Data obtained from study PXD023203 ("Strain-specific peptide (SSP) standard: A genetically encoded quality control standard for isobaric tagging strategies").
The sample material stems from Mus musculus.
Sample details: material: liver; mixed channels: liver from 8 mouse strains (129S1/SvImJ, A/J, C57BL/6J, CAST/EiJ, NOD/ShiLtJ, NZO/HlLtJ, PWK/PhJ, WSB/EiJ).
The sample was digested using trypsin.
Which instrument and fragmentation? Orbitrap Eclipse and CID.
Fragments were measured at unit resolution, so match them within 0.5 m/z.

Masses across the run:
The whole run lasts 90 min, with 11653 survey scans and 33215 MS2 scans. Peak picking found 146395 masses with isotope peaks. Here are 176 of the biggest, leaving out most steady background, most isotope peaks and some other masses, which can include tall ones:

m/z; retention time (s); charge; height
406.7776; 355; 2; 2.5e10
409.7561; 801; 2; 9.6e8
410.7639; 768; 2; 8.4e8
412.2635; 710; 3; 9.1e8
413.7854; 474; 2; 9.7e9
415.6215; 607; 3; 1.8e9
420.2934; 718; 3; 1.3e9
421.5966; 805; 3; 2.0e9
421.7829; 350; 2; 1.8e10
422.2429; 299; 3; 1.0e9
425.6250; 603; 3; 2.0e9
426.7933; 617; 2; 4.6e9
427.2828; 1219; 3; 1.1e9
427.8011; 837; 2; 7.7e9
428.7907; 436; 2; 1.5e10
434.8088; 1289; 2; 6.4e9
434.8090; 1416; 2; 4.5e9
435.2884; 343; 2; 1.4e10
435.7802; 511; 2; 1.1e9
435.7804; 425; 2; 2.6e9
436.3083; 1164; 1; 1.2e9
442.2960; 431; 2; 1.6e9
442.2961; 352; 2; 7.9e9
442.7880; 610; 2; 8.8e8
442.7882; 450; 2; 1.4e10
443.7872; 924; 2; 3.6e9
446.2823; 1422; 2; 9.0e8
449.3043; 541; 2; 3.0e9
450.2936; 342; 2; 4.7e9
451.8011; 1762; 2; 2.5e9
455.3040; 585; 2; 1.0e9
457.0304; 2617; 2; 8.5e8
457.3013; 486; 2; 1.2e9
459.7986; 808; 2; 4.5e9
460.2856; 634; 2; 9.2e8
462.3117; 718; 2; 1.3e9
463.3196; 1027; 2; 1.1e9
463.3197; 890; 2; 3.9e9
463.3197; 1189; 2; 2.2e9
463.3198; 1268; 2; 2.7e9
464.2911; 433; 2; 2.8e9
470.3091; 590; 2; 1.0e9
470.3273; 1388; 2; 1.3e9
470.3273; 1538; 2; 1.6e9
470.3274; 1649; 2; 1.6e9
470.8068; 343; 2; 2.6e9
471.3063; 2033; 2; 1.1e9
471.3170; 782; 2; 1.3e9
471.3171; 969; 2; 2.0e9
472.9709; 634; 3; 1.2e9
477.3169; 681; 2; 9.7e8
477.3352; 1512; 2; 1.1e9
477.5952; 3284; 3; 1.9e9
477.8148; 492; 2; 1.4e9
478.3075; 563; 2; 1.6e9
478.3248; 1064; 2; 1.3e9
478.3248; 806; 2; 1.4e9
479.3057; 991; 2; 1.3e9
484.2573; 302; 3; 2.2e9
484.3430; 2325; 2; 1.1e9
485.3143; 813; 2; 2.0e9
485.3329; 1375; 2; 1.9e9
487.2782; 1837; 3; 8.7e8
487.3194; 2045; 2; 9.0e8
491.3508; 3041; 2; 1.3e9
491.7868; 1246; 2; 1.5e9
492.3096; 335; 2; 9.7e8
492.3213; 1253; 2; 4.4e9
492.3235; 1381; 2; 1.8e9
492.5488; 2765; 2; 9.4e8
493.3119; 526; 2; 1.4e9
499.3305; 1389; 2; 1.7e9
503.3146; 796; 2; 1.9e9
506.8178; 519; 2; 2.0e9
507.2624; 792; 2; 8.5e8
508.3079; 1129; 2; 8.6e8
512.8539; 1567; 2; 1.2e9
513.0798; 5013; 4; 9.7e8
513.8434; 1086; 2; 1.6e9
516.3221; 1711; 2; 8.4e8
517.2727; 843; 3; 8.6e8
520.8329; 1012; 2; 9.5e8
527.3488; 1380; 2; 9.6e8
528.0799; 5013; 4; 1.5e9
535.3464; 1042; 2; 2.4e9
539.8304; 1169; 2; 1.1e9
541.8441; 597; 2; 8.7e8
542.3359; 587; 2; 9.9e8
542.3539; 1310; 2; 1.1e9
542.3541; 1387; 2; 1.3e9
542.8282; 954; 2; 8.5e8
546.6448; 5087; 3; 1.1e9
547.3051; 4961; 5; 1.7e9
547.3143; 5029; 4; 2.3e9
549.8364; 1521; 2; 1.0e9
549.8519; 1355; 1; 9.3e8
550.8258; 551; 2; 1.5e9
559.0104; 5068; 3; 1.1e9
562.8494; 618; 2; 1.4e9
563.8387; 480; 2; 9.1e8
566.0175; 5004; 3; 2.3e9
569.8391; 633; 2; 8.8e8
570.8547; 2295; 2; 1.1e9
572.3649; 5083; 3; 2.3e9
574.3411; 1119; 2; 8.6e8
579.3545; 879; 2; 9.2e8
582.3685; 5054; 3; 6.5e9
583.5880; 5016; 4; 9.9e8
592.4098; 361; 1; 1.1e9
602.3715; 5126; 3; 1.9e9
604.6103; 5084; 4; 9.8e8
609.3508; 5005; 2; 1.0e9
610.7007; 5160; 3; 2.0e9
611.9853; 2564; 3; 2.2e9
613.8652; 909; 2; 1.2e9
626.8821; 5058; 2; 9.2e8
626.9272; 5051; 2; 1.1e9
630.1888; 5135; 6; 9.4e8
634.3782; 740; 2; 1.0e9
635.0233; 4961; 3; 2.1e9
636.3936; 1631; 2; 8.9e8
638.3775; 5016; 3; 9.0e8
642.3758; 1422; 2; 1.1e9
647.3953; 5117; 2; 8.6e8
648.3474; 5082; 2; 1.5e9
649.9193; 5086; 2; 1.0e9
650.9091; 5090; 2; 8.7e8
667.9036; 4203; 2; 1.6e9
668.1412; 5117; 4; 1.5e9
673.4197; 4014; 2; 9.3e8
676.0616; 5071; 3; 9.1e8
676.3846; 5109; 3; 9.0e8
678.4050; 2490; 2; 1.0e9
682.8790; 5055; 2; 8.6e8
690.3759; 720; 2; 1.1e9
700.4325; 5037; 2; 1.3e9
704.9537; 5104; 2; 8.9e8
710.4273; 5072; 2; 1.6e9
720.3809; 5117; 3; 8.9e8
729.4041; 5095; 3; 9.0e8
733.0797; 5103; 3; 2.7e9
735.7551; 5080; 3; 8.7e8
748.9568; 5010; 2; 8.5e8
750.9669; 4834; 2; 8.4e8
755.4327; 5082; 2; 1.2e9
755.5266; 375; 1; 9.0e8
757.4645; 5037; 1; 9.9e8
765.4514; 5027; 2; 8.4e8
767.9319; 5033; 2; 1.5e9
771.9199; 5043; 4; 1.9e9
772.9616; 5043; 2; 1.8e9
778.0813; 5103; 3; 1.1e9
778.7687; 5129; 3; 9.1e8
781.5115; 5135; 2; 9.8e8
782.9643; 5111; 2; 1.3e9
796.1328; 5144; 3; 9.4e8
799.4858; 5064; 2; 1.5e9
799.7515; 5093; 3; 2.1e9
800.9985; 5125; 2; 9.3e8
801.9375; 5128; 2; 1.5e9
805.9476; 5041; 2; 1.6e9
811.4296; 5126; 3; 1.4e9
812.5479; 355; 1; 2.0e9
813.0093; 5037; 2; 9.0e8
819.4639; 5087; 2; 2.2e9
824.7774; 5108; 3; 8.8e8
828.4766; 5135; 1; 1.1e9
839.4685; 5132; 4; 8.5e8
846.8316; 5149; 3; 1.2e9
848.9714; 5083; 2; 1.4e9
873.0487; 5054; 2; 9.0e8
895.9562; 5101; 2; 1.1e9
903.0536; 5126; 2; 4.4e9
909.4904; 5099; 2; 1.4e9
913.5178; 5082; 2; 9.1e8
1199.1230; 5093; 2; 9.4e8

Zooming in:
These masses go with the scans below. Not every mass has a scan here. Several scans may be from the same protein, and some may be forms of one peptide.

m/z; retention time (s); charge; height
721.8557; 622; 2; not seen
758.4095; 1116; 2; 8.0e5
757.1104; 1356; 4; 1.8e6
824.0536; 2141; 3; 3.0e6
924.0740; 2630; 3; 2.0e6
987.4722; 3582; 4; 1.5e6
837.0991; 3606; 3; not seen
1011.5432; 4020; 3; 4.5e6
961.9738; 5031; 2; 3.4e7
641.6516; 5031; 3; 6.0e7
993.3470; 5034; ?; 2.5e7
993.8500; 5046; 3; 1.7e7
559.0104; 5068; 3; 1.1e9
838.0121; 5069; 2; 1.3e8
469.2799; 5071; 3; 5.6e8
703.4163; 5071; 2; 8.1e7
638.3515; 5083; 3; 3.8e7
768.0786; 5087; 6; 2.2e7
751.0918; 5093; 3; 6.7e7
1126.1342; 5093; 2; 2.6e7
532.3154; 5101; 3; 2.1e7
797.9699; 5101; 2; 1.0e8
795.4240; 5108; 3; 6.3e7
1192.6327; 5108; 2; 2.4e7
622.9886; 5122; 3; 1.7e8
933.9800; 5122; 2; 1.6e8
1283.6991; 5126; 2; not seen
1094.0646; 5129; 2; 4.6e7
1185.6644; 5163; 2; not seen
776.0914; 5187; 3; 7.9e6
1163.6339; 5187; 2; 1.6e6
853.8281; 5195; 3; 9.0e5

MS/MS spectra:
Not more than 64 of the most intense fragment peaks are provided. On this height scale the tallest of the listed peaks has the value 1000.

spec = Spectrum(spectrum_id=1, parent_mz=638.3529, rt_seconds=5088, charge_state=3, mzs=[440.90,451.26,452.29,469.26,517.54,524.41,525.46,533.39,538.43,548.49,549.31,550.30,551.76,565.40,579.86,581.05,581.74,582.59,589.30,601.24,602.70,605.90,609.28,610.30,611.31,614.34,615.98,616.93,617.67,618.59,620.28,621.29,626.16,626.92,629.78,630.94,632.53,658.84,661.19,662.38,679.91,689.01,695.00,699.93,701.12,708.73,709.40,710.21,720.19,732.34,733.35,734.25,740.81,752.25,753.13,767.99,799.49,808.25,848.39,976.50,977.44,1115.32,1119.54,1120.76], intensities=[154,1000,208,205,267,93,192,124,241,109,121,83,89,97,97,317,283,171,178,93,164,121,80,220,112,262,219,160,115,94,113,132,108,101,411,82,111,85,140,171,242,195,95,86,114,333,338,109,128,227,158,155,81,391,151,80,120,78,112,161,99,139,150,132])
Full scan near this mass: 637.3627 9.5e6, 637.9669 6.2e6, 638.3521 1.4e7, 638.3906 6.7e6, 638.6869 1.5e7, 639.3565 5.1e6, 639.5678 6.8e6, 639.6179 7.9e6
Interpretation: [TMTpro]-MLLADQGQS[Formyl]WK[TMTpro]
Certainty: highly likely
Close rivals: none found
From: Glutathione S-transferase P 1 (Gstp1, P19157) (or a close relative)
Fragment matches: 451.26 (y(1)) | 752.25 (y(3)) | 469.26 (y(5)(2+)) | 533.39 (y(6)(2+)) | 549.31 (b(2)) | 662.38 (b(3)) | 848.39 (b(5)) | 976.50 (b(6)) | 581.05 (b(8)(2+)) | 620.28 (y(2)-17) | 629.78 (b(9)-18(2+)) | 452.29 (y(1) 13C) | 753.13 (y(3) 13C) | 977.44 (b(6) 13C)

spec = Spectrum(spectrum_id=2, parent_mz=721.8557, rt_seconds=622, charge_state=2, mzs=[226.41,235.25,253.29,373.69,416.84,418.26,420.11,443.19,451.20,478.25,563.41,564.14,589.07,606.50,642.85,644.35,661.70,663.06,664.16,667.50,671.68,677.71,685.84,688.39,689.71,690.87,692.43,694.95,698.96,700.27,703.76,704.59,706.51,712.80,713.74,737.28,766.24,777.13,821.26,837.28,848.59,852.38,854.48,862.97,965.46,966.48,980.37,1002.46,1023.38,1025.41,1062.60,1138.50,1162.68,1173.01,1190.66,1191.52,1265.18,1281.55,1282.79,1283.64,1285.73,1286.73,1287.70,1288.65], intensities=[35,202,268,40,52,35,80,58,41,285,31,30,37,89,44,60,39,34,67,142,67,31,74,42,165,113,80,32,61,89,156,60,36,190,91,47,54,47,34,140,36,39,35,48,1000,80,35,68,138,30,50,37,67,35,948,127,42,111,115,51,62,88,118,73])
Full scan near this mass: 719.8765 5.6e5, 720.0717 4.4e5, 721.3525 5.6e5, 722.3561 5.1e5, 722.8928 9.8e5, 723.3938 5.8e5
Interpretation: [TMTpro]-DSVC[Carbamidomethyl]AQPQPH
Certainty: almost certain
Close rivals: none found
From: 60 kDa lysophospholipase (Aspg, A0JNU3)
Fragment matches: 253.29 (y(2)) | 478.25 (y(4)) | 1023.38 (y(9)) | 420.11 (b(1)) | 766.24 (b(4)) | 965.46 (b(6)) | 1062.60 (b(7)) | 1190.66 (b(8)) | 1287.70 (b(9)) | 235.25 (y(2)-18) | 1162.68 (a(8)) | 606.50 (b(3) or y(5)) | 837.28 (y(7) or b(5)) | 712.80 (precursor-18(2+)) | 966.48 (b(6) 13C) | 1191.52 (b(8) 13C) | 1288.65 (b(9) 13C)

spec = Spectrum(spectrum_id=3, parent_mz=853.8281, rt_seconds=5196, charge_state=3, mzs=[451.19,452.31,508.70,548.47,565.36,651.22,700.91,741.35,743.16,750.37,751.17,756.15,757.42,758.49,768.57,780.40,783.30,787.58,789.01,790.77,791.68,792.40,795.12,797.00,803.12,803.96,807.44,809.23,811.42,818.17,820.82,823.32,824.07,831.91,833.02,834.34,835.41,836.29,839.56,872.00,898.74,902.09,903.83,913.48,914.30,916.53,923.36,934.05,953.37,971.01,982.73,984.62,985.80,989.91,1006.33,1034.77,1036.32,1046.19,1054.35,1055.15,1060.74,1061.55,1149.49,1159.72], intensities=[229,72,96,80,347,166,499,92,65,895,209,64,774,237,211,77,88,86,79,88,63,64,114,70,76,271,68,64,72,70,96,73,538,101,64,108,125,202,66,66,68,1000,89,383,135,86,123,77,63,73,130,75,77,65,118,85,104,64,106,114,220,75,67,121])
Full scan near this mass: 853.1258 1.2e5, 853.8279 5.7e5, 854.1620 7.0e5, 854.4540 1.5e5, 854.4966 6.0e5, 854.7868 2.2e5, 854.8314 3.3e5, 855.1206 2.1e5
Interpretation: [TMTpro]-DQLLELIGDVVFGVPSVIVSR
Certainty: highly likely
Close rivals: none found
From: Carboxylesterase 1E (Ces1e, Q64176)
Fragment matches: 757.42 (y(7)) | 913.48 (y(9)) | 1060.74 (y(10)) | 1159.72 (y(11)) | 548.47 (b(2)) | 565.36 (b(7)(2+)) | 700.91 (b(10)(2+)) | 750.37 (b(11)(2+)) | 824.07 (b(12)(2+)) | 902.09 (b(14)(2+)) | 839.56 (y(8)-17) | 1034.77 (b(17)-18(2+)) | 758.49 (y(7) 13C) | 914.30 (y(9) 13C) | 1061.55 (y(10) 13C)

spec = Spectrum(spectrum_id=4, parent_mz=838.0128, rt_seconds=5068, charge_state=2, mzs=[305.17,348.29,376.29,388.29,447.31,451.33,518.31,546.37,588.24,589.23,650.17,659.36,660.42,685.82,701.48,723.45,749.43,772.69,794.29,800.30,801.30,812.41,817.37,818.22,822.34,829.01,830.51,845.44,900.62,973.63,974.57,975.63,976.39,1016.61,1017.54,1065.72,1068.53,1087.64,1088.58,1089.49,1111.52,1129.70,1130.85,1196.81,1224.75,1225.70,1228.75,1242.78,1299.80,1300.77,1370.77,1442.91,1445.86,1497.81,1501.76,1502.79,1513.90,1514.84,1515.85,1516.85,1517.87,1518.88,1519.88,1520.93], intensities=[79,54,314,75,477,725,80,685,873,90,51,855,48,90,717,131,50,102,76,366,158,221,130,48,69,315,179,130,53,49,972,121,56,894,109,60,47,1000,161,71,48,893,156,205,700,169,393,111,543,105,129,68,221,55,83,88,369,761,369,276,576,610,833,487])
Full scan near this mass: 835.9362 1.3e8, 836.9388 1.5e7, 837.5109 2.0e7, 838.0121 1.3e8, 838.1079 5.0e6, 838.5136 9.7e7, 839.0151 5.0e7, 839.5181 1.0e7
Interpretation: [TMTpro]-AAVLWELHK[TMTpro]
Certainty: almost certain
Close rivals: none found
From: Alcohol dehydrogenase 1 (Adh1, P00329)
Fragment matches: 451.33 (y(1)) | 588.24 (y(2)) | 701.48 (y(3)) | 830.51 (y(4)) | 1016.61 (y(5)) | 1129.70 (y(6)) | 1228.75 (y(7)) | 1299.80 (y(8)) | 376.29 (b(1)) | 447.31 (b(2)) | 546.37 (b(3)) | 659.36 (b(4)) | 845.44 (b(5)) | 974.57 (b(6)) | 1087.64 (b(7)) | 1224.75 (b(8)) | 348.29 (a(1)) | 518.31 (a(3)) | 1196.81 (a(8)) | 829.01 (precursor-18(2+)) | 589.23 (y(2) 13C) | 660.42 (b(4) 13C) | 975.63 (b(6) 13C) | 1017.54 (y(5) 13C) | 1088.58 (b(7) 13C) | 1130.85 (y(6) 13C) | 1225.70 (b(8) 13C) | 1300.77 (y(8) 13C)

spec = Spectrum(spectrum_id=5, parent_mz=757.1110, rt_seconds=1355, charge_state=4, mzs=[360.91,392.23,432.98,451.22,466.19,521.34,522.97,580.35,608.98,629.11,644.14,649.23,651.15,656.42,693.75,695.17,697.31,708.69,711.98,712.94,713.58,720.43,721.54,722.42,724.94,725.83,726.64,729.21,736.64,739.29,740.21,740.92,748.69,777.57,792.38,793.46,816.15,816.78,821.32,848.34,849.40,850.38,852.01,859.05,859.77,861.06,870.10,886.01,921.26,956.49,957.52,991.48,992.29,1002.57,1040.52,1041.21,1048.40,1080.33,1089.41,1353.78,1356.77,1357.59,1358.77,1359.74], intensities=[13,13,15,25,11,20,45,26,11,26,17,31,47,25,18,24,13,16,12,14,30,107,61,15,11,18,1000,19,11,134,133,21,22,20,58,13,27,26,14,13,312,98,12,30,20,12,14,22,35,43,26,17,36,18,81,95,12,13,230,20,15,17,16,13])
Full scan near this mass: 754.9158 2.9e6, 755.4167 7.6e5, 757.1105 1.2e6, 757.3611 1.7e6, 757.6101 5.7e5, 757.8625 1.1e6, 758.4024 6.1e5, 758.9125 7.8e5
Interpretation: [TMTpro]-SEQAEPPAAADTHEAGDQNEAEK[TMTpro] and a sodium ion in place of a proton (+21.982 Da), position not fixed by the fragments
Certainty: highly likely
Close rivals: none found
From: Na(+)/H(+) exchange regulatory cofactor NHE-RF1 (Nherf1, P70441)
Fragment matches: 451.22 (y(1)) | 580.35 (y(2)) | 921.26 (y(14)(2+)) | 956.49 (y(15)(2+)) | 992.29 (y(16)(2+)) | 1040.52 (y(17)(2+)) | 1089.41 (y(18)(2+)) | 726.64 (y(18)(3+)) | 521.34 (b(2)) | 649.23 (b(3)) | 720.43 (b(4)) | 849.40 (b(5)) | 1353.78 (b(11)-18) | 721.54 (b(4) 13C) | 850.38 (b(5) 13C)

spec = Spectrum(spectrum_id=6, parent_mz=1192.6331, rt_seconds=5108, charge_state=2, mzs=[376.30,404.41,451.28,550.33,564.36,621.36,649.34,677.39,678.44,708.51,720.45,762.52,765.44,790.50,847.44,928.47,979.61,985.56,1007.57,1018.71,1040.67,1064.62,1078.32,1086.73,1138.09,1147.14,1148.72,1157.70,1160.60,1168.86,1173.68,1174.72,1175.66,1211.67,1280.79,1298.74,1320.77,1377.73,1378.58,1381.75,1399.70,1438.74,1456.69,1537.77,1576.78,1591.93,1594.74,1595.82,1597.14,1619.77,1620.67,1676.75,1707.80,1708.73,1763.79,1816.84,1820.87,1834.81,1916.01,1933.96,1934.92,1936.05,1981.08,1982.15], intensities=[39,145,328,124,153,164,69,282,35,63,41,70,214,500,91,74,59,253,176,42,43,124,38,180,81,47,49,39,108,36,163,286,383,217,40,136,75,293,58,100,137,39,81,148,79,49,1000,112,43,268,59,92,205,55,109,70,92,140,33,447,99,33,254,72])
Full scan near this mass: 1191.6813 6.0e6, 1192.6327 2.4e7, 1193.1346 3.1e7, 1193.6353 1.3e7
Interpretation: [TMTpro]-VC[Carbamidomethyl]LIGC[Carbamidomethyl]GFSTGYGSAVK[TMTpro]
Certainty: almost certain
Close rivals: none found
From: Alcohol dehydrogenase 1 (Adh1, P00329)
Fragment matches: 451.28 (y(1)) | 550.33 (y(2)) | 621.36 (y(3)) | 708.51 (y(4)) | 765.44 (y(5)) | 928.47 (y(6)) | 985.56 (y(7)) | 1086.73 (y(8)) | 1173.68 (y(9)) | 1320.77 (y(10)) | 1377.73 (y(11)) | 1537.77 (y(12)) | 1594.74 (y(13)) | 1707.80 (y(14)) | 1820.87 (y(15)) | 1981.08 (y(16)) | 404.41 (b(1)) | 564.36 (b(2)) | 677.39 (b(3)) | 790.50 (b(4)) | 847.44 (b(5)) | 1007.57 (b(6)) | 1064.62 (b(7)) | 1211.67 (b(8)) | 1298.74 (b(9)) | 1399.70 (b(10)) | 1456.69 (b(11)) | 1619.77 (b(12)) | 1676.75 (b(13)) | 1763.79 (b(14)) | 1834.81 (b(15)) | 1933.96 (b(16)) | 1576.78 (y(13)-18) | 1280.79 (b(9)-18) | 1381.75 (b(10)-18) | 1438.74 (b(11)-18) | 1816.84 (b(15)-18) | 1916.01 (b(16)-18) | 376.30 (a(1)) | 649.34 (a(3)) | 762.52 (a(4)) | 979.61 (a(6)) | 678.44 (b(3) 13C) | 1378.58 (y(11) 13C) | 1595.82 (y(13) 13C) | 1620.67 (b(12) 13C) | 1708.73 (y(14) 13C) | 1934.92 (b(16) 13C) | 1982.15 (y(16) 13C)

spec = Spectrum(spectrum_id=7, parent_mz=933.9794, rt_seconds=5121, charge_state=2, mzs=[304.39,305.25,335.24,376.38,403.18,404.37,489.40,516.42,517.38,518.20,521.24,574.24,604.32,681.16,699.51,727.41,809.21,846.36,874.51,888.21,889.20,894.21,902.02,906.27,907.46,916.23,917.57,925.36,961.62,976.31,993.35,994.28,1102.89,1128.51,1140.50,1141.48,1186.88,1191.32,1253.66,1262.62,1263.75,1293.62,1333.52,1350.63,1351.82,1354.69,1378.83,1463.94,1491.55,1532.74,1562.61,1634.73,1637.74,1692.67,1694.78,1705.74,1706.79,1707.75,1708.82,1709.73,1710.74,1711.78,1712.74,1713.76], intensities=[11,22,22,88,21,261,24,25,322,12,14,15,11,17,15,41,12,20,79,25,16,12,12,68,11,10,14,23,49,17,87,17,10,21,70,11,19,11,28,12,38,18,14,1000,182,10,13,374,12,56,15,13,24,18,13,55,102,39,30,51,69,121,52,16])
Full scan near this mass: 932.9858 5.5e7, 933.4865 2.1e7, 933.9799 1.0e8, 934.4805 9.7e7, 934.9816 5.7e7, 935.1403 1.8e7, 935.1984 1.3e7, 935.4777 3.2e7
Interpretation: [TMTpro]-VIPLFSPQC[Carbamidomethyl]GEC[Carbamidomethyl]R
Certainty: almost certain
Close rivals: none found
From: Alcohol dehydrogenase 1 (Adh1, P00329)
Fragment matches: 335.24 (y(2)) | 906.27 (y(7)) | 993.35 (y(8)) | 1140.50 (y(9)) | 1253.66 (y(10)) | 1350.63 (y(11)) | 1463.94 (y(12)) | 404.37 (b(1)) | 517.38 (b(2)) | 727.41 (b(4)) | 874.51 (b(5)) | 961.62 (b(6)) | 1532.74 (b(11)) | 888.21 (y(7)-18) | 376.38 (a(1)) | 489.40 (a(2)) | 518.20 (b(2) 13C) | 889.20 (y(7)-18 13C) | 907.46 (y(7) 13C) | 994.28 (y(8) 13C) | 1141.48 (y(9) 13C) | 1351.82 (y(11) 13C)

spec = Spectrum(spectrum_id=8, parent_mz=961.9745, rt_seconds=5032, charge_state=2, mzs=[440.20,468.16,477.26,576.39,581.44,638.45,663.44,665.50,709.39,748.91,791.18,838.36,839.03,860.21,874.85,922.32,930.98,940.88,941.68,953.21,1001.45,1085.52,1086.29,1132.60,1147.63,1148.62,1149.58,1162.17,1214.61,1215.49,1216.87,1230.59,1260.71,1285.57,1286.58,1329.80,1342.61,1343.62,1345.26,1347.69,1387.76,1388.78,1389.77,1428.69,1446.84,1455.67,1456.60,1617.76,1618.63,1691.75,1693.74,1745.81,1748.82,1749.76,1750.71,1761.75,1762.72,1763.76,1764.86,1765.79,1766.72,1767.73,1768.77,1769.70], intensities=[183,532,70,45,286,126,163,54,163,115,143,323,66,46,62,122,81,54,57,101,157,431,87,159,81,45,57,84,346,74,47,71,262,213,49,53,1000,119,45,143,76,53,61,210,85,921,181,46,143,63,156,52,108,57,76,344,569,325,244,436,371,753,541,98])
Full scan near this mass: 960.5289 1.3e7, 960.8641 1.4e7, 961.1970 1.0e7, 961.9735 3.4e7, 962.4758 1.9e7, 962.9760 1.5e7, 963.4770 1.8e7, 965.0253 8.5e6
Interpretation: [TMTpro]-YLGAEYMQSVGNMR
Certainty: almost certain
Close rivals: none found
From: Serotransferrin (Tf, Q921I1)
Fragment matches: 477.26 (y(4)) | 576.39 (y(5)) | 663.44 (y(6)) | 791.18 (y(7)) | 922.32 (y(8)) | 1085.52 (y(9)) | 1214.61 (y(10)) | 1285.57 (y(11)) | 1342.61 (y(12)) | 1455.67 (y(13)) | 468.16 (b(1)) | 581.44 (b(2)) | 638.45 (b(3)) | 709.39 (b(4)) | 838.36 (b(5)) | 1001.45 (b(6)) | 1132.60 (b(7)) | 1260.71 (b(8)) | 1347.69 (b(9)) | 1446.84 (b(10)) | 1617.76 (b(12)) | 1748.82 (b(13)) | 1329.80 (b(9)-18) | 1428.69 (b(10)-18) | 440.20 (a(1)) | 953.21 (precursor-18(2+)) | 1215.49 (y(10) 13C) | 1286.58 (y(11) 13C) | 1343.62 (y(12) 13C) | 1456.60 (y(13) 13C) | 1749.76 (b(13) 13C)

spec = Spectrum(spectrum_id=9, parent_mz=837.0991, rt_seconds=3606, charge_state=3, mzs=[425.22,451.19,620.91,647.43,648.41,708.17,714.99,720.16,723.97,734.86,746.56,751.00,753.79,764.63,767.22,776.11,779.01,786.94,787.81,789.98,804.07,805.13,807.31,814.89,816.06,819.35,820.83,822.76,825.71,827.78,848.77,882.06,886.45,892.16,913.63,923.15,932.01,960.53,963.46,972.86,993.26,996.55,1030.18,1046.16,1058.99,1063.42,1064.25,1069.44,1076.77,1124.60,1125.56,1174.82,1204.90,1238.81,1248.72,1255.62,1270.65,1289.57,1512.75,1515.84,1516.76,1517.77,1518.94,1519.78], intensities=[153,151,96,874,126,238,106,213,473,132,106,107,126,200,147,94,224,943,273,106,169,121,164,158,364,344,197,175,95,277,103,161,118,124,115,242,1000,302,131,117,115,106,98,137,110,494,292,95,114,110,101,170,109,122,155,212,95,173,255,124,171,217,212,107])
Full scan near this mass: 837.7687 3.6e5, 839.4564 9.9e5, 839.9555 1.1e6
Interpretation: [TMTpro]-NQQEGVCPEGSIDNSPVK[TMTpro]
Certainty: almost certain
Close rivals: none found
From: Serotransferrin (Tf, Q921I1)
Fragment matches: 451.19 (y(1)) | 647.43 (y(3)) | 963.46 (y(6)) | 1076.77 (y(7)) | 723.97 (y(11)(2+)) | 1046.16 (y(17)(2+)) | 960.53 (b(6)) | 1063.42 (b(7)) | 1289.57 (b(9)) | 932.01 (b(15)(2+)) | 1030.18 (b(17)(2+)) | 816.06 (y(13)-18(2+)) | 923.15 (b(15)-18(2+)) | 648.41 (y(3) 13C) | 1064.25 (b(7) 13C)

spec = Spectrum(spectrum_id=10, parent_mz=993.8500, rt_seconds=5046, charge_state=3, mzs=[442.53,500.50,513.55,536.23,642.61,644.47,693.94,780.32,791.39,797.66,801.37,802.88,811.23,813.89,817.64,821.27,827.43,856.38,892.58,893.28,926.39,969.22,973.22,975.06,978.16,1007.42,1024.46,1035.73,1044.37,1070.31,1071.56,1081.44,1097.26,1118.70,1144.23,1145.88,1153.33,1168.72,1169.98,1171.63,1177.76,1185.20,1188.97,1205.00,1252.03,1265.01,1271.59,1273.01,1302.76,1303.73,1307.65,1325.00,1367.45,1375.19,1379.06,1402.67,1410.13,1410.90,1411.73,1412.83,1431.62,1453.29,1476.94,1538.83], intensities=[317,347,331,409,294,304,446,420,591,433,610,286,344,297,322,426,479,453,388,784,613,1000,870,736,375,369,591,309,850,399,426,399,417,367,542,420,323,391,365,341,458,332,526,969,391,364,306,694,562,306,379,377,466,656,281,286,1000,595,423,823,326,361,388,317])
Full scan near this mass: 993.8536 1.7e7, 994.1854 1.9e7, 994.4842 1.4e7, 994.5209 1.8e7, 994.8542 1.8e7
Interpretation: [TMTpro]-HAMNLEAVNTYEGTHDIHALILGR
Certainty: almost certain
Close rivals: none found
From: Glutaryl-CoA dehydrogenase, mitochondrial (Gcdh, Q60759)
Fragment matches: 642.61 (y(6)) | 892.58 (y(8)) | 1007.42 (y(9)) | 1302.76 (y(12)) | 1431.62 (y(13)) | 1168.72 (y(21)(2+)) | 644.47 (b(3)) | 1071.56 (b(7)) | 1044.37 (b(16)(2+)) | 1169.98 (b(18)(2+)) | 1205.00 (b(19)(2+)) | 1375.19 (b(22)(2+)) | 1303.73 (y(12) 13C)

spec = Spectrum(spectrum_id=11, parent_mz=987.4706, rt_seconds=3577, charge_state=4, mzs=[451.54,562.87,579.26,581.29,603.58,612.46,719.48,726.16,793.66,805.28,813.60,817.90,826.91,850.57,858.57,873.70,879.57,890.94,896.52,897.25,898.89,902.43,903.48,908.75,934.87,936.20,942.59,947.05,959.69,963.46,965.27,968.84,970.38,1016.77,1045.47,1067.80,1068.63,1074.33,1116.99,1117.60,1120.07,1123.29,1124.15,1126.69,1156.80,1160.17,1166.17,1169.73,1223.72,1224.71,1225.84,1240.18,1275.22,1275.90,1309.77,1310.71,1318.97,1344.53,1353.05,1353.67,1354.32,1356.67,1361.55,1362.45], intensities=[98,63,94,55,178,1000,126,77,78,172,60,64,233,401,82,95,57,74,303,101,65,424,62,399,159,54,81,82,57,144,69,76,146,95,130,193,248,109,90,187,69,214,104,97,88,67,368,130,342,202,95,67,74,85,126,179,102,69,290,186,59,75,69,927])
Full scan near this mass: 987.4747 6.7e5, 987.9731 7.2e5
Interpretation: [TMTpro]-EFHHGPDPTDTAPGEQDQDVASSPPESSFQK[TMTpro] as its M+1 isotope
Certainty: highly likely
Close rivals: none found
From: Endoplasmic reticulum resident protein 44 (Erp44, Q9D1Q6)
Fragment matches: 579.26 (y(2)) | 813.60 (y(4)) | 1126.69 (y(7)) | 1223.72 (y(8)) | 612.46 (y(8)(2+)) | 1310.71 (y(9)) | 963.46 (y(15)(2+)) | 581.29 (b(2)) | 562.87 (b(7)(2+)) | 719.48 (b(10)(2+)) | 947.05 (b(15)(2+)) | 1068.63 (b(17)(2+)) | 826.91 (b(20)(3+)) | 1275.22 (b(21)(2+)) | 850.57 (b(21)(3+)) | 1318.97 (b(22)(2+)) | 1362.45 (b(23)(2+)) | 908.75 (b(23)(3+)) | 1045.47 (b(27)(3+)) | 1074.33 (b(28)(3+)) | 1166.17 (b(30)(3+)) | 1309.77 (b(22)-18(2+)) | 1224.71 (y(8) 13C)

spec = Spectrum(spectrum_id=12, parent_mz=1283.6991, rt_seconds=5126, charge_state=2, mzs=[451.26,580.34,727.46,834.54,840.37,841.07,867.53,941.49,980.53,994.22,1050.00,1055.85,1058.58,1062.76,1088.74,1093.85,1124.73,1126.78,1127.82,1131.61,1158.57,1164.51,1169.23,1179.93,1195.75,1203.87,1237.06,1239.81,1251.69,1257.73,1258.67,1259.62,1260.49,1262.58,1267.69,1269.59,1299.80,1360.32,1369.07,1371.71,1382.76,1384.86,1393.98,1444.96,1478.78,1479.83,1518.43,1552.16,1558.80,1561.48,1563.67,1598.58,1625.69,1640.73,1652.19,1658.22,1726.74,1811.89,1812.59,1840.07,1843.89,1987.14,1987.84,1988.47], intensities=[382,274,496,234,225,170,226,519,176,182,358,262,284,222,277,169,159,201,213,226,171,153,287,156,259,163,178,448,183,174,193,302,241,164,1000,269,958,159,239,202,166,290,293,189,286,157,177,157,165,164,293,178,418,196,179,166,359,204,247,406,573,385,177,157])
Interpretation: [TMTpro]-YVRPGGGFEPNFTLFEK[TMTpro]
Certainty: almost certain
Close rivals: none found
From: Glutathione peroxidase 1 (Gpx1, P11352)
Fragment matches: 451.26 (y(1)) | 580.34 (y(2)) | 727.46 (y(3)) | 840.37 (y(4)) | 941.49 (y(5)) | 1088.74 (y(6)) | 1299.80 (y(8)) | 1843.89 (y(14)) | 1050.00 (y(16)(2+)) | 1267.69 (b(9)) | 1478.78 (b(11)) | 1625.69 (b(12)) | 1726.74 (b(13)) | 1840.07 (b(14)) | 1987.14 (b(15)) | 994.22 (b(15)(2+)) | 1058.58 (b(16)(2+)) | 1558.80 (y(10)-17) | 1479.83 (b(11) 13C)

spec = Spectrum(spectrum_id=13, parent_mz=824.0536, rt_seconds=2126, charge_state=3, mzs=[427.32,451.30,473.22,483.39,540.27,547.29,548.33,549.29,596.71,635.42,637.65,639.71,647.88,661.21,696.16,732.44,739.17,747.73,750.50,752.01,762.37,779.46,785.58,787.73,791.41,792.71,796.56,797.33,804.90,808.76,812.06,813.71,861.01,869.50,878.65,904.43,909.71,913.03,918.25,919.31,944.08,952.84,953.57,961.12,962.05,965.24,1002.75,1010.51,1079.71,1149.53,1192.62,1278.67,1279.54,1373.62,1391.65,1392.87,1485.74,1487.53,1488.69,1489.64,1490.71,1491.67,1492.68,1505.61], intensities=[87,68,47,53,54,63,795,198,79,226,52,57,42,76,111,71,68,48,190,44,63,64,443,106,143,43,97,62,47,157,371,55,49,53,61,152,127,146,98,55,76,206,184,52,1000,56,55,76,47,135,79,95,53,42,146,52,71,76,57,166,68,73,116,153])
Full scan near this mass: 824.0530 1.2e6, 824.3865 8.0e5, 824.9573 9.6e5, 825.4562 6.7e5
Interpretation: [TMTpro]-SASSDTS[Phospho]EELNSQDSPK[TMTpro]
Certainty: about even
Close rivals: [TMTpro]-SASSDT[Phospho]SEELNSQDSPK[TMTpro] (less likely); [TMTpro]-SASS[Phospho]DTSEELNSQDSPK[TMTpro] (less likely); [TMTpro]-SAS[Phospho]SDTSEELNSQDSPK[TMTpro] (less likely)
Too few site-determining ions to place the modification firmly.
From: Na(+)/H(+) exchange regulatory cofactor NHE-RF1 (Nherf1, P70441)
Fragment matches (best match): 451.30 (y(1)) | 548.33 (y(2)) | 635.42 (y(3)) | 750.50 (y(4)) | 878.65 (y(5)) | 483.39 (y(6)(2+)) | 1079.71 (y(7)) | 1192.62 (y(8)) | 961.12 (y(14)(2+)) | 427.32 (b(6)(2+)) | 1149.53 (b(8)) | 1278.67 (b(9)) | 639.71 (b(9)(2+)) | 1391.65 (b(10)) | 696.16 (b(10)(2+)) | 1505.61 (b(11)) | 861.01 (b(13)(2+)) | 962.05 (b(15)(2+)) | 1010.51 (b(16)(2+)) | 732.44 (y(4)-18) | 1373.62 (b(10)-18) | 812.06 (b(13)-98(2+)) | 869.50 (b(14)-98(2+)) | 909.71 (b(14)-18(2+)) | 913.03 (b(15)-98(2+)) | 791.41 (precursor-98(3+)) | 549.29 (y(2) 13C) | 1279.54 (b(9) 13C)

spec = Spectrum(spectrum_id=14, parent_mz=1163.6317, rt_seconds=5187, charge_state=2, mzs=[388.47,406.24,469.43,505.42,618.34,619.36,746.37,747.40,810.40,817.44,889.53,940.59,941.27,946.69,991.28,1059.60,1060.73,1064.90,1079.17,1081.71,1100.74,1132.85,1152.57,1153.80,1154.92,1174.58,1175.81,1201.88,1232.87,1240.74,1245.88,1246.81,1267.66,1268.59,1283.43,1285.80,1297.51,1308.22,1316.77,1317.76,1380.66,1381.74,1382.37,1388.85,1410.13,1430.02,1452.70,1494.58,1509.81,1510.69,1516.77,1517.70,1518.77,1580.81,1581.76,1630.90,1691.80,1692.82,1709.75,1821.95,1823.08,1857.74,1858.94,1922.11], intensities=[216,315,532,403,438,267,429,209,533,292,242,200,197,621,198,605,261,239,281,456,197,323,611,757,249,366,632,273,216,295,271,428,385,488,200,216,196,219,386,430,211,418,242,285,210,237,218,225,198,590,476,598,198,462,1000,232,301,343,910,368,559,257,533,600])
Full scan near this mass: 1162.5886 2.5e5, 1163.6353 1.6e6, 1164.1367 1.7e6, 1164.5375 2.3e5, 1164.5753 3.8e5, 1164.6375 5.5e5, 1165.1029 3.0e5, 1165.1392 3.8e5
Interpretation: [TMTpro]-TVIQAEIDAAAELIDFFR
Certainty: almost certain
Close rivals: none found
From: Delta-1-pyrroline-5-carboxylate dehydrogenase, mitochondrial (Aldh4a1, Q8CHT0)
Fragment matches: 469.43 (y(3)) | 810.40 (y(6)) | 1081.71 (y(9)) | 1152.57 (y(10)) | 1267.66 (y(11)) | 1380.66 (y(12)) | 1509.81 (y(13)) | 1580.81 (y(14)) | 1821.95 (y(16)) | 406.24 (b(1)) | 505.42 (b(2)) | 618.34 (b(3)) | 746.37 (b(4)) | 817.44 (b(5)) | 946.69 (b(6)) | 1059.60 (b(7)) | 1174.58 (b(8)) | 1245.88 (b(9)) | 1316.77 (b(10)) | 1516.77 (b(12)) | 747.40 (b(4) 13C) | 1060.73 (b(7) 13C)

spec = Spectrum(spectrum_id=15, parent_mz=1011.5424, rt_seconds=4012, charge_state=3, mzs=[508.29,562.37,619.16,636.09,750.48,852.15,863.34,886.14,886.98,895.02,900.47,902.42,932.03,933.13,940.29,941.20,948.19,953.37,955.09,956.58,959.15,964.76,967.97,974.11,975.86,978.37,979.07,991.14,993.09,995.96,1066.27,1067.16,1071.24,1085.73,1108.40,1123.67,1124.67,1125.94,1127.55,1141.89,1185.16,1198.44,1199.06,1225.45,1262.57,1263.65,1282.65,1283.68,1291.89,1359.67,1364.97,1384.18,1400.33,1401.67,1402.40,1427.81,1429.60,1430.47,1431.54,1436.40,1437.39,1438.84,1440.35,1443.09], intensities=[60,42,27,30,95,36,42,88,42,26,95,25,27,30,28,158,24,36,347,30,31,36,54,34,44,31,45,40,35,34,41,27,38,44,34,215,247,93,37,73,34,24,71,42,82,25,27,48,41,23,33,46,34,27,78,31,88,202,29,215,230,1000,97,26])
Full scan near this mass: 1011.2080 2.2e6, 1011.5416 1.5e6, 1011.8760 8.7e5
Interpretation: [TMTpro]-YK[TMTpro]PVCNQVECHPYLNQGK[TMTpro]
Certainty: almost certain
Close rivals: none found
From: Estradiol 17 beta-dehydrogenase 5 (Akr1c6, P70694)
Fragment matches: 508.29 (y(2)) | 750.48 (y(4)) | 1123.67 (y(7)) | 900.47 (b(2)) | 955.09 (b(11)(2+)) | 1085.73 (b(13)(2+)) | 1199.06 (b(15)(2+)) | 1291.89 (b(17)(2+))

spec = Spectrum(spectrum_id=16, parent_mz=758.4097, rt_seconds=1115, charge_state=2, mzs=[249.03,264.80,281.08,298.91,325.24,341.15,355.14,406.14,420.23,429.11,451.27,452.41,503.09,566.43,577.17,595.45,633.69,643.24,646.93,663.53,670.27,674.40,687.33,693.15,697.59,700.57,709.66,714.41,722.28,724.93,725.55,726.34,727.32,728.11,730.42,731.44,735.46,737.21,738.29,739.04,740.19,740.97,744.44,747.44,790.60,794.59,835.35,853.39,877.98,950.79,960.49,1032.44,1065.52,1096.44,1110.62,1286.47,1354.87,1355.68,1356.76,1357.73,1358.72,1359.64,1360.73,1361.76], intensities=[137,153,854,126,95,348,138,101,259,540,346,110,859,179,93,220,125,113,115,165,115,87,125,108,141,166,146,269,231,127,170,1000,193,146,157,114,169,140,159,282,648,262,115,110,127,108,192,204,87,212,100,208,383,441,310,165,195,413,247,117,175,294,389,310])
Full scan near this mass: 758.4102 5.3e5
Interpretation: [TMTpro]-TSAVGDDDK[TMTpro]
Certainty: highly likely
Close rivals: none found
From: Semaphorin-4G (Sema4g, Q9WUH7)
Fragment matches: 451.27 (y(1)) | 566.43 (y(2)) | 853.39 (y(5)) | 1110.62 (y(8)) | 406.14 (b(1)) | 663.53 (b(4)) | 1065.52 (b(8)) | 835.35 (b(6) or y(5)-18) | 452.41 (y(1) 13C)

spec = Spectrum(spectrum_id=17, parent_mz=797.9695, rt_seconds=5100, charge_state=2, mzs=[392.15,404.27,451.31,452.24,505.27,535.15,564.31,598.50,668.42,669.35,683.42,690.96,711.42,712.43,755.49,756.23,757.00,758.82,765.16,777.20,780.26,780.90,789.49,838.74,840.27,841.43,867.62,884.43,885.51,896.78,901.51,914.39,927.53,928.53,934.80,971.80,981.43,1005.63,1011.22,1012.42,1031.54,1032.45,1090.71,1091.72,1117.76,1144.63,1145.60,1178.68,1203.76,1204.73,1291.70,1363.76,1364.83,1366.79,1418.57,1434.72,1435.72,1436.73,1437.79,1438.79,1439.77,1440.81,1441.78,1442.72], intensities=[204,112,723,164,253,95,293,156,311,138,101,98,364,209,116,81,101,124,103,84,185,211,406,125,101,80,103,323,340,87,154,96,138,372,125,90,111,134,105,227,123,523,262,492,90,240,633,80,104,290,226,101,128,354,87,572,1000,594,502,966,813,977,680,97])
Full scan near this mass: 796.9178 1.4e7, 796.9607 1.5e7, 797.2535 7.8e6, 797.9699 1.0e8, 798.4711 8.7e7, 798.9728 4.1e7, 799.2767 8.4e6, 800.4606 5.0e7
Interpretation: [TMTpro]-SIYSEFLK[TMTpro]
Certainty: almost certain
Close rivals: none found
From: 2-aminomuconic semialdehyde dehydrogenase (Aldh8a1, Q8BH00)
Fragment matches: 451.31 (y(1)) | 564.31 (y(2)) | 711.42 (y(3)) | 927.53 (y(5)) | 1090.71 (y(6)) | 1203.76 (y(7)) | 392.15 (b(1)) | 505.27 (b(2)) | 668.42 (b(3)) | 755.49 (b(4)) | 884.43 (b(5)) | 1031.54 (b(6)) | 1144.63 (b(7)) | 452.24 (y(1) 13C) | 669.35 (b(3) 13C) | 712.43 (y(3) 13C)

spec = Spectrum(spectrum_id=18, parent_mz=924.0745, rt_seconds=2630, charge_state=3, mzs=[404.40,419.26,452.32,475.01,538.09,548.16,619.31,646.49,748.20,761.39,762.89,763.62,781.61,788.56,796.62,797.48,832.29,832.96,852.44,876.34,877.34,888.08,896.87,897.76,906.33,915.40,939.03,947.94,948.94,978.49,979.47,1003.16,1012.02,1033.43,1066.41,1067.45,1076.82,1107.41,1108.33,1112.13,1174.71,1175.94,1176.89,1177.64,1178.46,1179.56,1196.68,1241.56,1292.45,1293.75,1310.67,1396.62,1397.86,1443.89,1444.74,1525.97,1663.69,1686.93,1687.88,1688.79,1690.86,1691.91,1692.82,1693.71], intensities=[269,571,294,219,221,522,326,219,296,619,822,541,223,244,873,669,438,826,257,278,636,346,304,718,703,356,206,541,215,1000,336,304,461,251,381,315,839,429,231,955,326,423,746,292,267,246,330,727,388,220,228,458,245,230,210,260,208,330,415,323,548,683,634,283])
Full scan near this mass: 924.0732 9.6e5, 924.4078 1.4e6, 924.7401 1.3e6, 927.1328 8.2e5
Interpretation: [TMTpro]-VAGNETSEAENDAAETEEAEEDR
Certainty: almost certain
Close rivals: none found
From: Thyroid hormone-inducible hepatic protein (Thrsp, Q62264)
Fragment matches: 419.26 (y(3)) | 548.16 (y(4)) | 619.31 (y(5)) | 748.20 (y(6)) | 877.34 (y(7)) | 978.49 (y(8)) | 1107.41 (y(9)) | 404.40 (b(1)) | 646.49 (b(4)) | 876.34 (b(6)) | 1292.45 (b(10)) | 761.39 (b(12)(2+)) | 1663.69 (b(14)) | 832.29 (b(14)(2+)) | 896.87 (b(15)(2+)) | 1012.02 (b(17)(2+)) | 1076.82 (b(18)(2+)) | 1112.13 (b(19)(2+)) | 1176.89 (b(20)(2+)) | 888.08 (b(15)-18(2+)) | 1003.16 (b(17)-18(2+)) | 979.47 (y(8) 13C) | 1108.33 (y(9) 13C)

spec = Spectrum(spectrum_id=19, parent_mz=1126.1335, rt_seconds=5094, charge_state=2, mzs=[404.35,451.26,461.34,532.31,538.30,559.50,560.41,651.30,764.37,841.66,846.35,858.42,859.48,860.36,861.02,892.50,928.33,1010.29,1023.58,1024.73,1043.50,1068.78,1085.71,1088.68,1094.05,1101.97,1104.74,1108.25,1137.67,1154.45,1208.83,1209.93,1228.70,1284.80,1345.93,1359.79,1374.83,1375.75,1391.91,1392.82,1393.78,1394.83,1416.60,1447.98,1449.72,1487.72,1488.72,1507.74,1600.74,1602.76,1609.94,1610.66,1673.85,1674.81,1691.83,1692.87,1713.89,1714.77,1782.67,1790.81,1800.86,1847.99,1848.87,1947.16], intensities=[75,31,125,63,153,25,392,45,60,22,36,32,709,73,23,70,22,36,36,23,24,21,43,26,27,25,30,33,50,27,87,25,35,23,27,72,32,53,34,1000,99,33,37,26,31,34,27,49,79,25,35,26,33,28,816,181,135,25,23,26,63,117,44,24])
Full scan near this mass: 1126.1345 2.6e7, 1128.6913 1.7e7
Interpretation: [TMTpro]-VGVPSDPSANMGALISK[TMTpro]
Certainty: almost certain
Close rivals: none found
From: 2-aminomuconic semialdehyde dehydrogenase (Aldh8a1, Q8BH00)
Fragment matches: 451.26 (y(1)) | 538.30 (y(2)) | 651.30 (y(3)) | 764.37 (y(4)) | 892.50 (y(6)) | 1023.58 (y(7)) | 1137.67 (y(8)) | 1208.83 (y(9)) | 1392.82 (y(11)) | 1507.74 (y(12)) | 1691.83 (y(14)) | 1790.81 (y(15)) | 1847.99 (y(16)) | 404.35 (b(1)) | 461.34 (b(2)) | 560.41 (b(3)) | 859.48 (b(6)) | 1043.50 (b(8)) | 1228.70 (b(10)) | 1359.79 (b(11)) | 1416.60 (b(12)) | 1487.72 (b(13)) | 1600.74 (b(14)) | 1713.89 (b(15)) | 1800.86 (b(16)) | 1374.83 (y(11)-18) | 1375.75 (y(11)-17) | 1673.85 (y(14)-18) | 532.31 (a(3)) | 860.36 (b(6) 13C) | 1024.73 (y(7) 13C) | 1209.93 (y(9) 13C) | 1393.78 (y(11) 13C) | 1488.72 (b(13) 13C) | 1692.87 (y(14) 13C) | 1714.77 (b(15) 13C) | 1848.87 (y(16) 13C)

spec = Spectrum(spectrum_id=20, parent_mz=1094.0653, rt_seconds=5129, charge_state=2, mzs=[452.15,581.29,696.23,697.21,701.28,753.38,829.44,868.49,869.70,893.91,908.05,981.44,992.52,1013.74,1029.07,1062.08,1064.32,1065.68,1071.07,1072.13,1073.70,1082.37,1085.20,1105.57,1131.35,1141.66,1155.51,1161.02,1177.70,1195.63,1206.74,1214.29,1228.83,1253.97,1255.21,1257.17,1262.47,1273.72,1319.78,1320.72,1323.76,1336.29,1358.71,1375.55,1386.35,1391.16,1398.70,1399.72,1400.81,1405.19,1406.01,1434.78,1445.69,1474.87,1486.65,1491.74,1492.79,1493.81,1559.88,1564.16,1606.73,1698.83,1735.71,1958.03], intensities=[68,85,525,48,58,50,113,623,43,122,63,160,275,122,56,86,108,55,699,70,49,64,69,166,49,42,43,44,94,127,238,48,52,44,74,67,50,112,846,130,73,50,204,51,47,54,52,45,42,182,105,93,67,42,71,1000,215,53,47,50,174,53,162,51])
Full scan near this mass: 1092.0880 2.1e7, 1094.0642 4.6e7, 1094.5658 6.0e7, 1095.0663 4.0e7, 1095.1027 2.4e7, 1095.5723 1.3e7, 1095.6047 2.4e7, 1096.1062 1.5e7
Interpretation: [TMTpro]-FEDGDLTLYQS[Formyl]NAILR
Certainty: highly likely
Close rivals: none found
From: Glutathione S-transferase P 1 (Gstp1, P19157) (or a close relative)
Fragment matches: 701.28 (y(6)) | 829.44 (y(7)) | 992.52 (y(8)) | 1105.57 (y(9)) | 1206.74 (y(10)) | 1319.78 (y(11)) | 1434.78 (y(12)) | 1491.74 (y(13)) | 1606.73 (y(14)) | 1735.71 (y(15)) | 452.15 (b(1)) | 581.29 (b(2)) | 696.23 (b(3)) | 753.38 (b(4)) | 981.44 (b(6)) | 1195.63 (b(8)) | 1358.71 (b(9)) | 1486.65 (b(10)) | 1474.87 (y(13)-17) | 1177.70 (b(8)-18) | 1698.83 (b(12)-17) | 868.49 (b(5) or y(15)(2+)) | 1085.20 (precursor-18(2+)) | 697.21 (b(3) 13C) | 1320.72 (y(11) 13C) | 1492.79 (y(13) 13C)

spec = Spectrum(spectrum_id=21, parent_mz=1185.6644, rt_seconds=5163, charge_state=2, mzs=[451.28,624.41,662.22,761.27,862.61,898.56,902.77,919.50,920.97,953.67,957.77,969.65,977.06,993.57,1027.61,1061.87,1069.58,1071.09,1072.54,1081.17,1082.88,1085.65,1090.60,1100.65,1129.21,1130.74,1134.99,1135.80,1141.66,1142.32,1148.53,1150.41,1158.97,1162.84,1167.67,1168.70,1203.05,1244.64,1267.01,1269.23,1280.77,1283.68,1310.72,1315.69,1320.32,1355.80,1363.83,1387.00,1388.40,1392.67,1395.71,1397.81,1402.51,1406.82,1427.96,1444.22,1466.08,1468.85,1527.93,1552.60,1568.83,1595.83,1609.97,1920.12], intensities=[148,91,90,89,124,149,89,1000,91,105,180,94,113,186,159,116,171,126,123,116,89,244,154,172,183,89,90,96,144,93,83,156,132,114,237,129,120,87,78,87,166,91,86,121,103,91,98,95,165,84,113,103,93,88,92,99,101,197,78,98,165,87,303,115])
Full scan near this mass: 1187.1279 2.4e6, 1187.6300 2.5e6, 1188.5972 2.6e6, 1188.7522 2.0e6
Interpretation: [TMTpro]-EEVVTIDTWMQGLLK[TMTpro]
Certainty: almost certain
Close rivals: none found
From: Glutathione S-transferase P 1 (Gstp1, P19157) (or a close relative)
Fragment matches: 451.28 (y(1)) | 993.57 (y(6)) | 1280.77 (y(8)) | 1395.71 (y(9)) | 1609.97 (y(11)) | 1090.60 (b(7)) | 1072.54 (b(7)-18) | 862.61 (y(5) or b(5)) | 1920.12 (b(14) or y(14)-17)

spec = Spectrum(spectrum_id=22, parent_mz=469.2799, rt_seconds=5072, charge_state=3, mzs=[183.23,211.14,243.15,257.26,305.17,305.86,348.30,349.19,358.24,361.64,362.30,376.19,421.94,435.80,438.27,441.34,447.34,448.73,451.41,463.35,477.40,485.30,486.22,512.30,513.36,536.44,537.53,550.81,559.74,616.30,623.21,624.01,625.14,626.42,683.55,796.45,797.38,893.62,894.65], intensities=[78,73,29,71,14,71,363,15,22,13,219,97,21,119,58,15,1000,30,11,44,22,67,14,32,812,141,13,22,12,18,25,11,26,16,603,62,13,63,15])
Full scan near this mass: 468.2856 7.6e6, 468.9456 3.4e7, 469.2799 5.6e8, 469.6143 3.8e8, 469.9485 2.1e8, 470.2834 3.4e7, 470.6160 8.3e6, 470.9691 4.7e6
Interpretation: [TMTpro]-AHPLFTFLR
Certainty: almost certain
Close rivals: none found
From: Glutathione peroxidase 1 (Gpx1, P11352)
Fragment matches: 536.44 (y(4)) | 683.55 (y(5)) | 796.45 (y(6)) | 893.62 (y(7)) | 447.34 (y(7)(2+)) | 376.19 (b(1)) | 513.36 (b(2)) | 257.26 (b(2)(2+)) | 305.86 (b(3)(2+)) | 362.30 (b(4)(2+)) | 435.80 (b(5)(2+)) | 477.40 (b(6)-18(2+)) | 348.30 (a(1)) | 485.30 (a(2)) | 463.35 (precursor-18(3+)) | 537.53 (y(4) 13C) | 797.38 (y(6) 13C) | 894.65 (y(7) 13C)

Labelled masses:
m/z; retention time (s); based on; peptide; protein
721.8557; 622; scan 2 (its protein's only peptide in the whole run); [TMTpro]-DSVC[Carbamidomethyl]AQPQPH; Aspg (rests on one peptide)
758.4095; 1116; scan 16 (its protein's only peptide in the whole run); [TMTpro]-TSAVGDDDK[TMTpro]; Sema4g (rests on one peptide)
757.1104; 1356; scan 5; [TMTpro]-SEQAEPPAAADTHEAGDQNEAEK[TMTpro] and a sodium ion in place of a proton (+21.982 Da), position not fixed by the fragments; Nherf1
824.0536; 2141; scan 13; [TMTpro]-SASSDTS[Phospho]EELNSQDSPK[TMTpro] (site uncertain); Nherf1
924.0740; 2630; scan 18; [TMTpro]-VAGNETSEAENDAAETEEAEEDR; Thrsp
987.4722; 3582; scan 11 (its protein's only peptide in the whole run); [TMTpro]-EFHHGPDPTDTAPGEQDQDVASSPPESSFQK[TMTpro] as its M+1 isotope; Erp44 (rests on one peptide)
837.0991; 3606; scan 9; [TMTpro]-NQQEGVCPEGSIDNSPVK[TMTpro]; Tf
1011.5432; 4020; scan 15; [TMTpro]-YK[TMTpro]PVCNQVECHPYLNQGK[TMTpro]; Akr1c6
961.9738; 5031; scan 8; [TMTpro]-YLGAEYMQSVGNMR; Tf
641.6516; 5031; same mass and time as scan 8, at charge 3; [TMTpro]-YLGAEYMQSVGNMR; Tf
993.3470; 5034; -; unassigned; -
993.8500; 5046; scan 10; [TMTpro]-HAMNLEAVNTYEGTHDIHALILGR; Gcdh
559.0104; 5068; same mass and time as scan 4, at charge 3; [TMTpro]-AAVLWELHK[TMTpro]; Adh1
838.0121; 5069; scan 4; [TMTpro]-AAVLWELHK[TMTpro]; Adh1
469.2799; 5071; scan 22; [TMTpro]-AHPLFTFLR; Gpx1
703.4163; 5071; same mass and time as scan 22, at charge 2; [TMTpro]-AHPLFTFLR; Gpx1
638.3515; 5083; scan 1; [TMTpro]-MLLADQGQS[Formyl]WK[TMTpro]; Gstp1 (or a close relative)
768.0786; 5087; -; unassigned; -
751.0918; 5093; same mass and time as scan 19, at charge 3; [TMTpro]-VGVPSDPSANMGALISK[TMTpro]; Aldh8a1
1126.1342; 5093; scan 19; [TMTpro]-VGVPSDPSANMGALISK[TMTpro]; Aldh8a1
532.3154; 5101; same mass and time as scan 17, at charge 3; [TMTpro]-SIYSEFLK[TMTpro]; Aldh8a1
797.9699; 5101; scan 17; [TMTpro]-SIYSEFLK[TMTpro]; Aldh8a1
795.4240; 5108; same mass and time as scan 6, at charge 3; [TMTpro]-VC[Carbamidomethyl]LIGC[Carbamidomethyl]GFSTGYGSAVK[TMTpro]; Adh1
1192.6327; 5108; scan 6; [TMTpro]-VC[Carbamidomethyl]LIGC[Carbamidomethyl]GFSTGYGSAVK[TMTpro]; Adh1
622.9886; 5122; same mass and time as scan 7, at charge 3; [TMTpro]-VIPLFSPQC[Carbamidomethyl]GEC[Carbamidomethyl]R; Adh1
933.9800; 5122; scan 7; [TMTpro]-VIPLFSPQC[Carbamidomethyl]GEC[Carbamidomethyl]R; Adh1
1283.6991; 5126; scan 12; [TMTpro]-YVRPGGGFEPNFTLFEK[TMTpro]; Gpx1
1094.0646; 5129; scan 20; [TMTpro]-FEDGDLTLYQS[Formyl]NAILR; Gstp1 (or a close relative)
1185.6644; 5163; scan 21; [TMTpro]-EEVVTIDTWMQGLLK[TMTpro]; Gstp1 (or a close relative)
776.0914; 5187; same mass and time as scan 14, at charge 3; [TMTpro]-TVIQAEIDAAAELIDFFR; Aldh4a1
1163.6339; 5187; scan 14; [TMTpro]-TVIQAEIDAAAELIDFFR; Aldh4a1
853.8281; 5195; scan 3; [TMTpro]-DQLLELIGDVVFGVPSVIVSR; Ces1e

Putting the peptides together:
- Scans 1, 20 and 21: 3 peptides of Glutathione S-transferase P 1 (Gstp1, P19157). These scans cover residues 20-45 and 56-71 of its 210 residues. Each could also come from a close relative.
- Scans 4, 6 and 7: 3 peptides of Alcohol dehydrogenase 1 (Adh1, P00329). These scans cover residues 12-20, 90-102 and 170-186 of its 375 residues.
- Scans 5 and 13: 2 peptides of Na(+)/H(+) exchange regulatory cofactor NHE-RF1 (Nherf1, P70441). These scans cover residues 117-139 and 283-299 of its 355 residues.
- Scans 8 and 9: 2 peptides of Serotransferrin (Tf, Q921I1). These scans cover residues 344-361 and 668-681 of its 697 residues.
- Scans 12 and 22: 2 peptides of Glutathione peroxidase 1 (Gpx1, P11352). These scans cover residues 96-112 and 120-128 of its 201 residues.
- Scans 17 and 19: 2 peptides of 2-aminomuconic semialdehyde dehydrogenase (Aldh8a1, Q8BH00). These scans cover residues 298-305 and 316-332 of its 487 residues.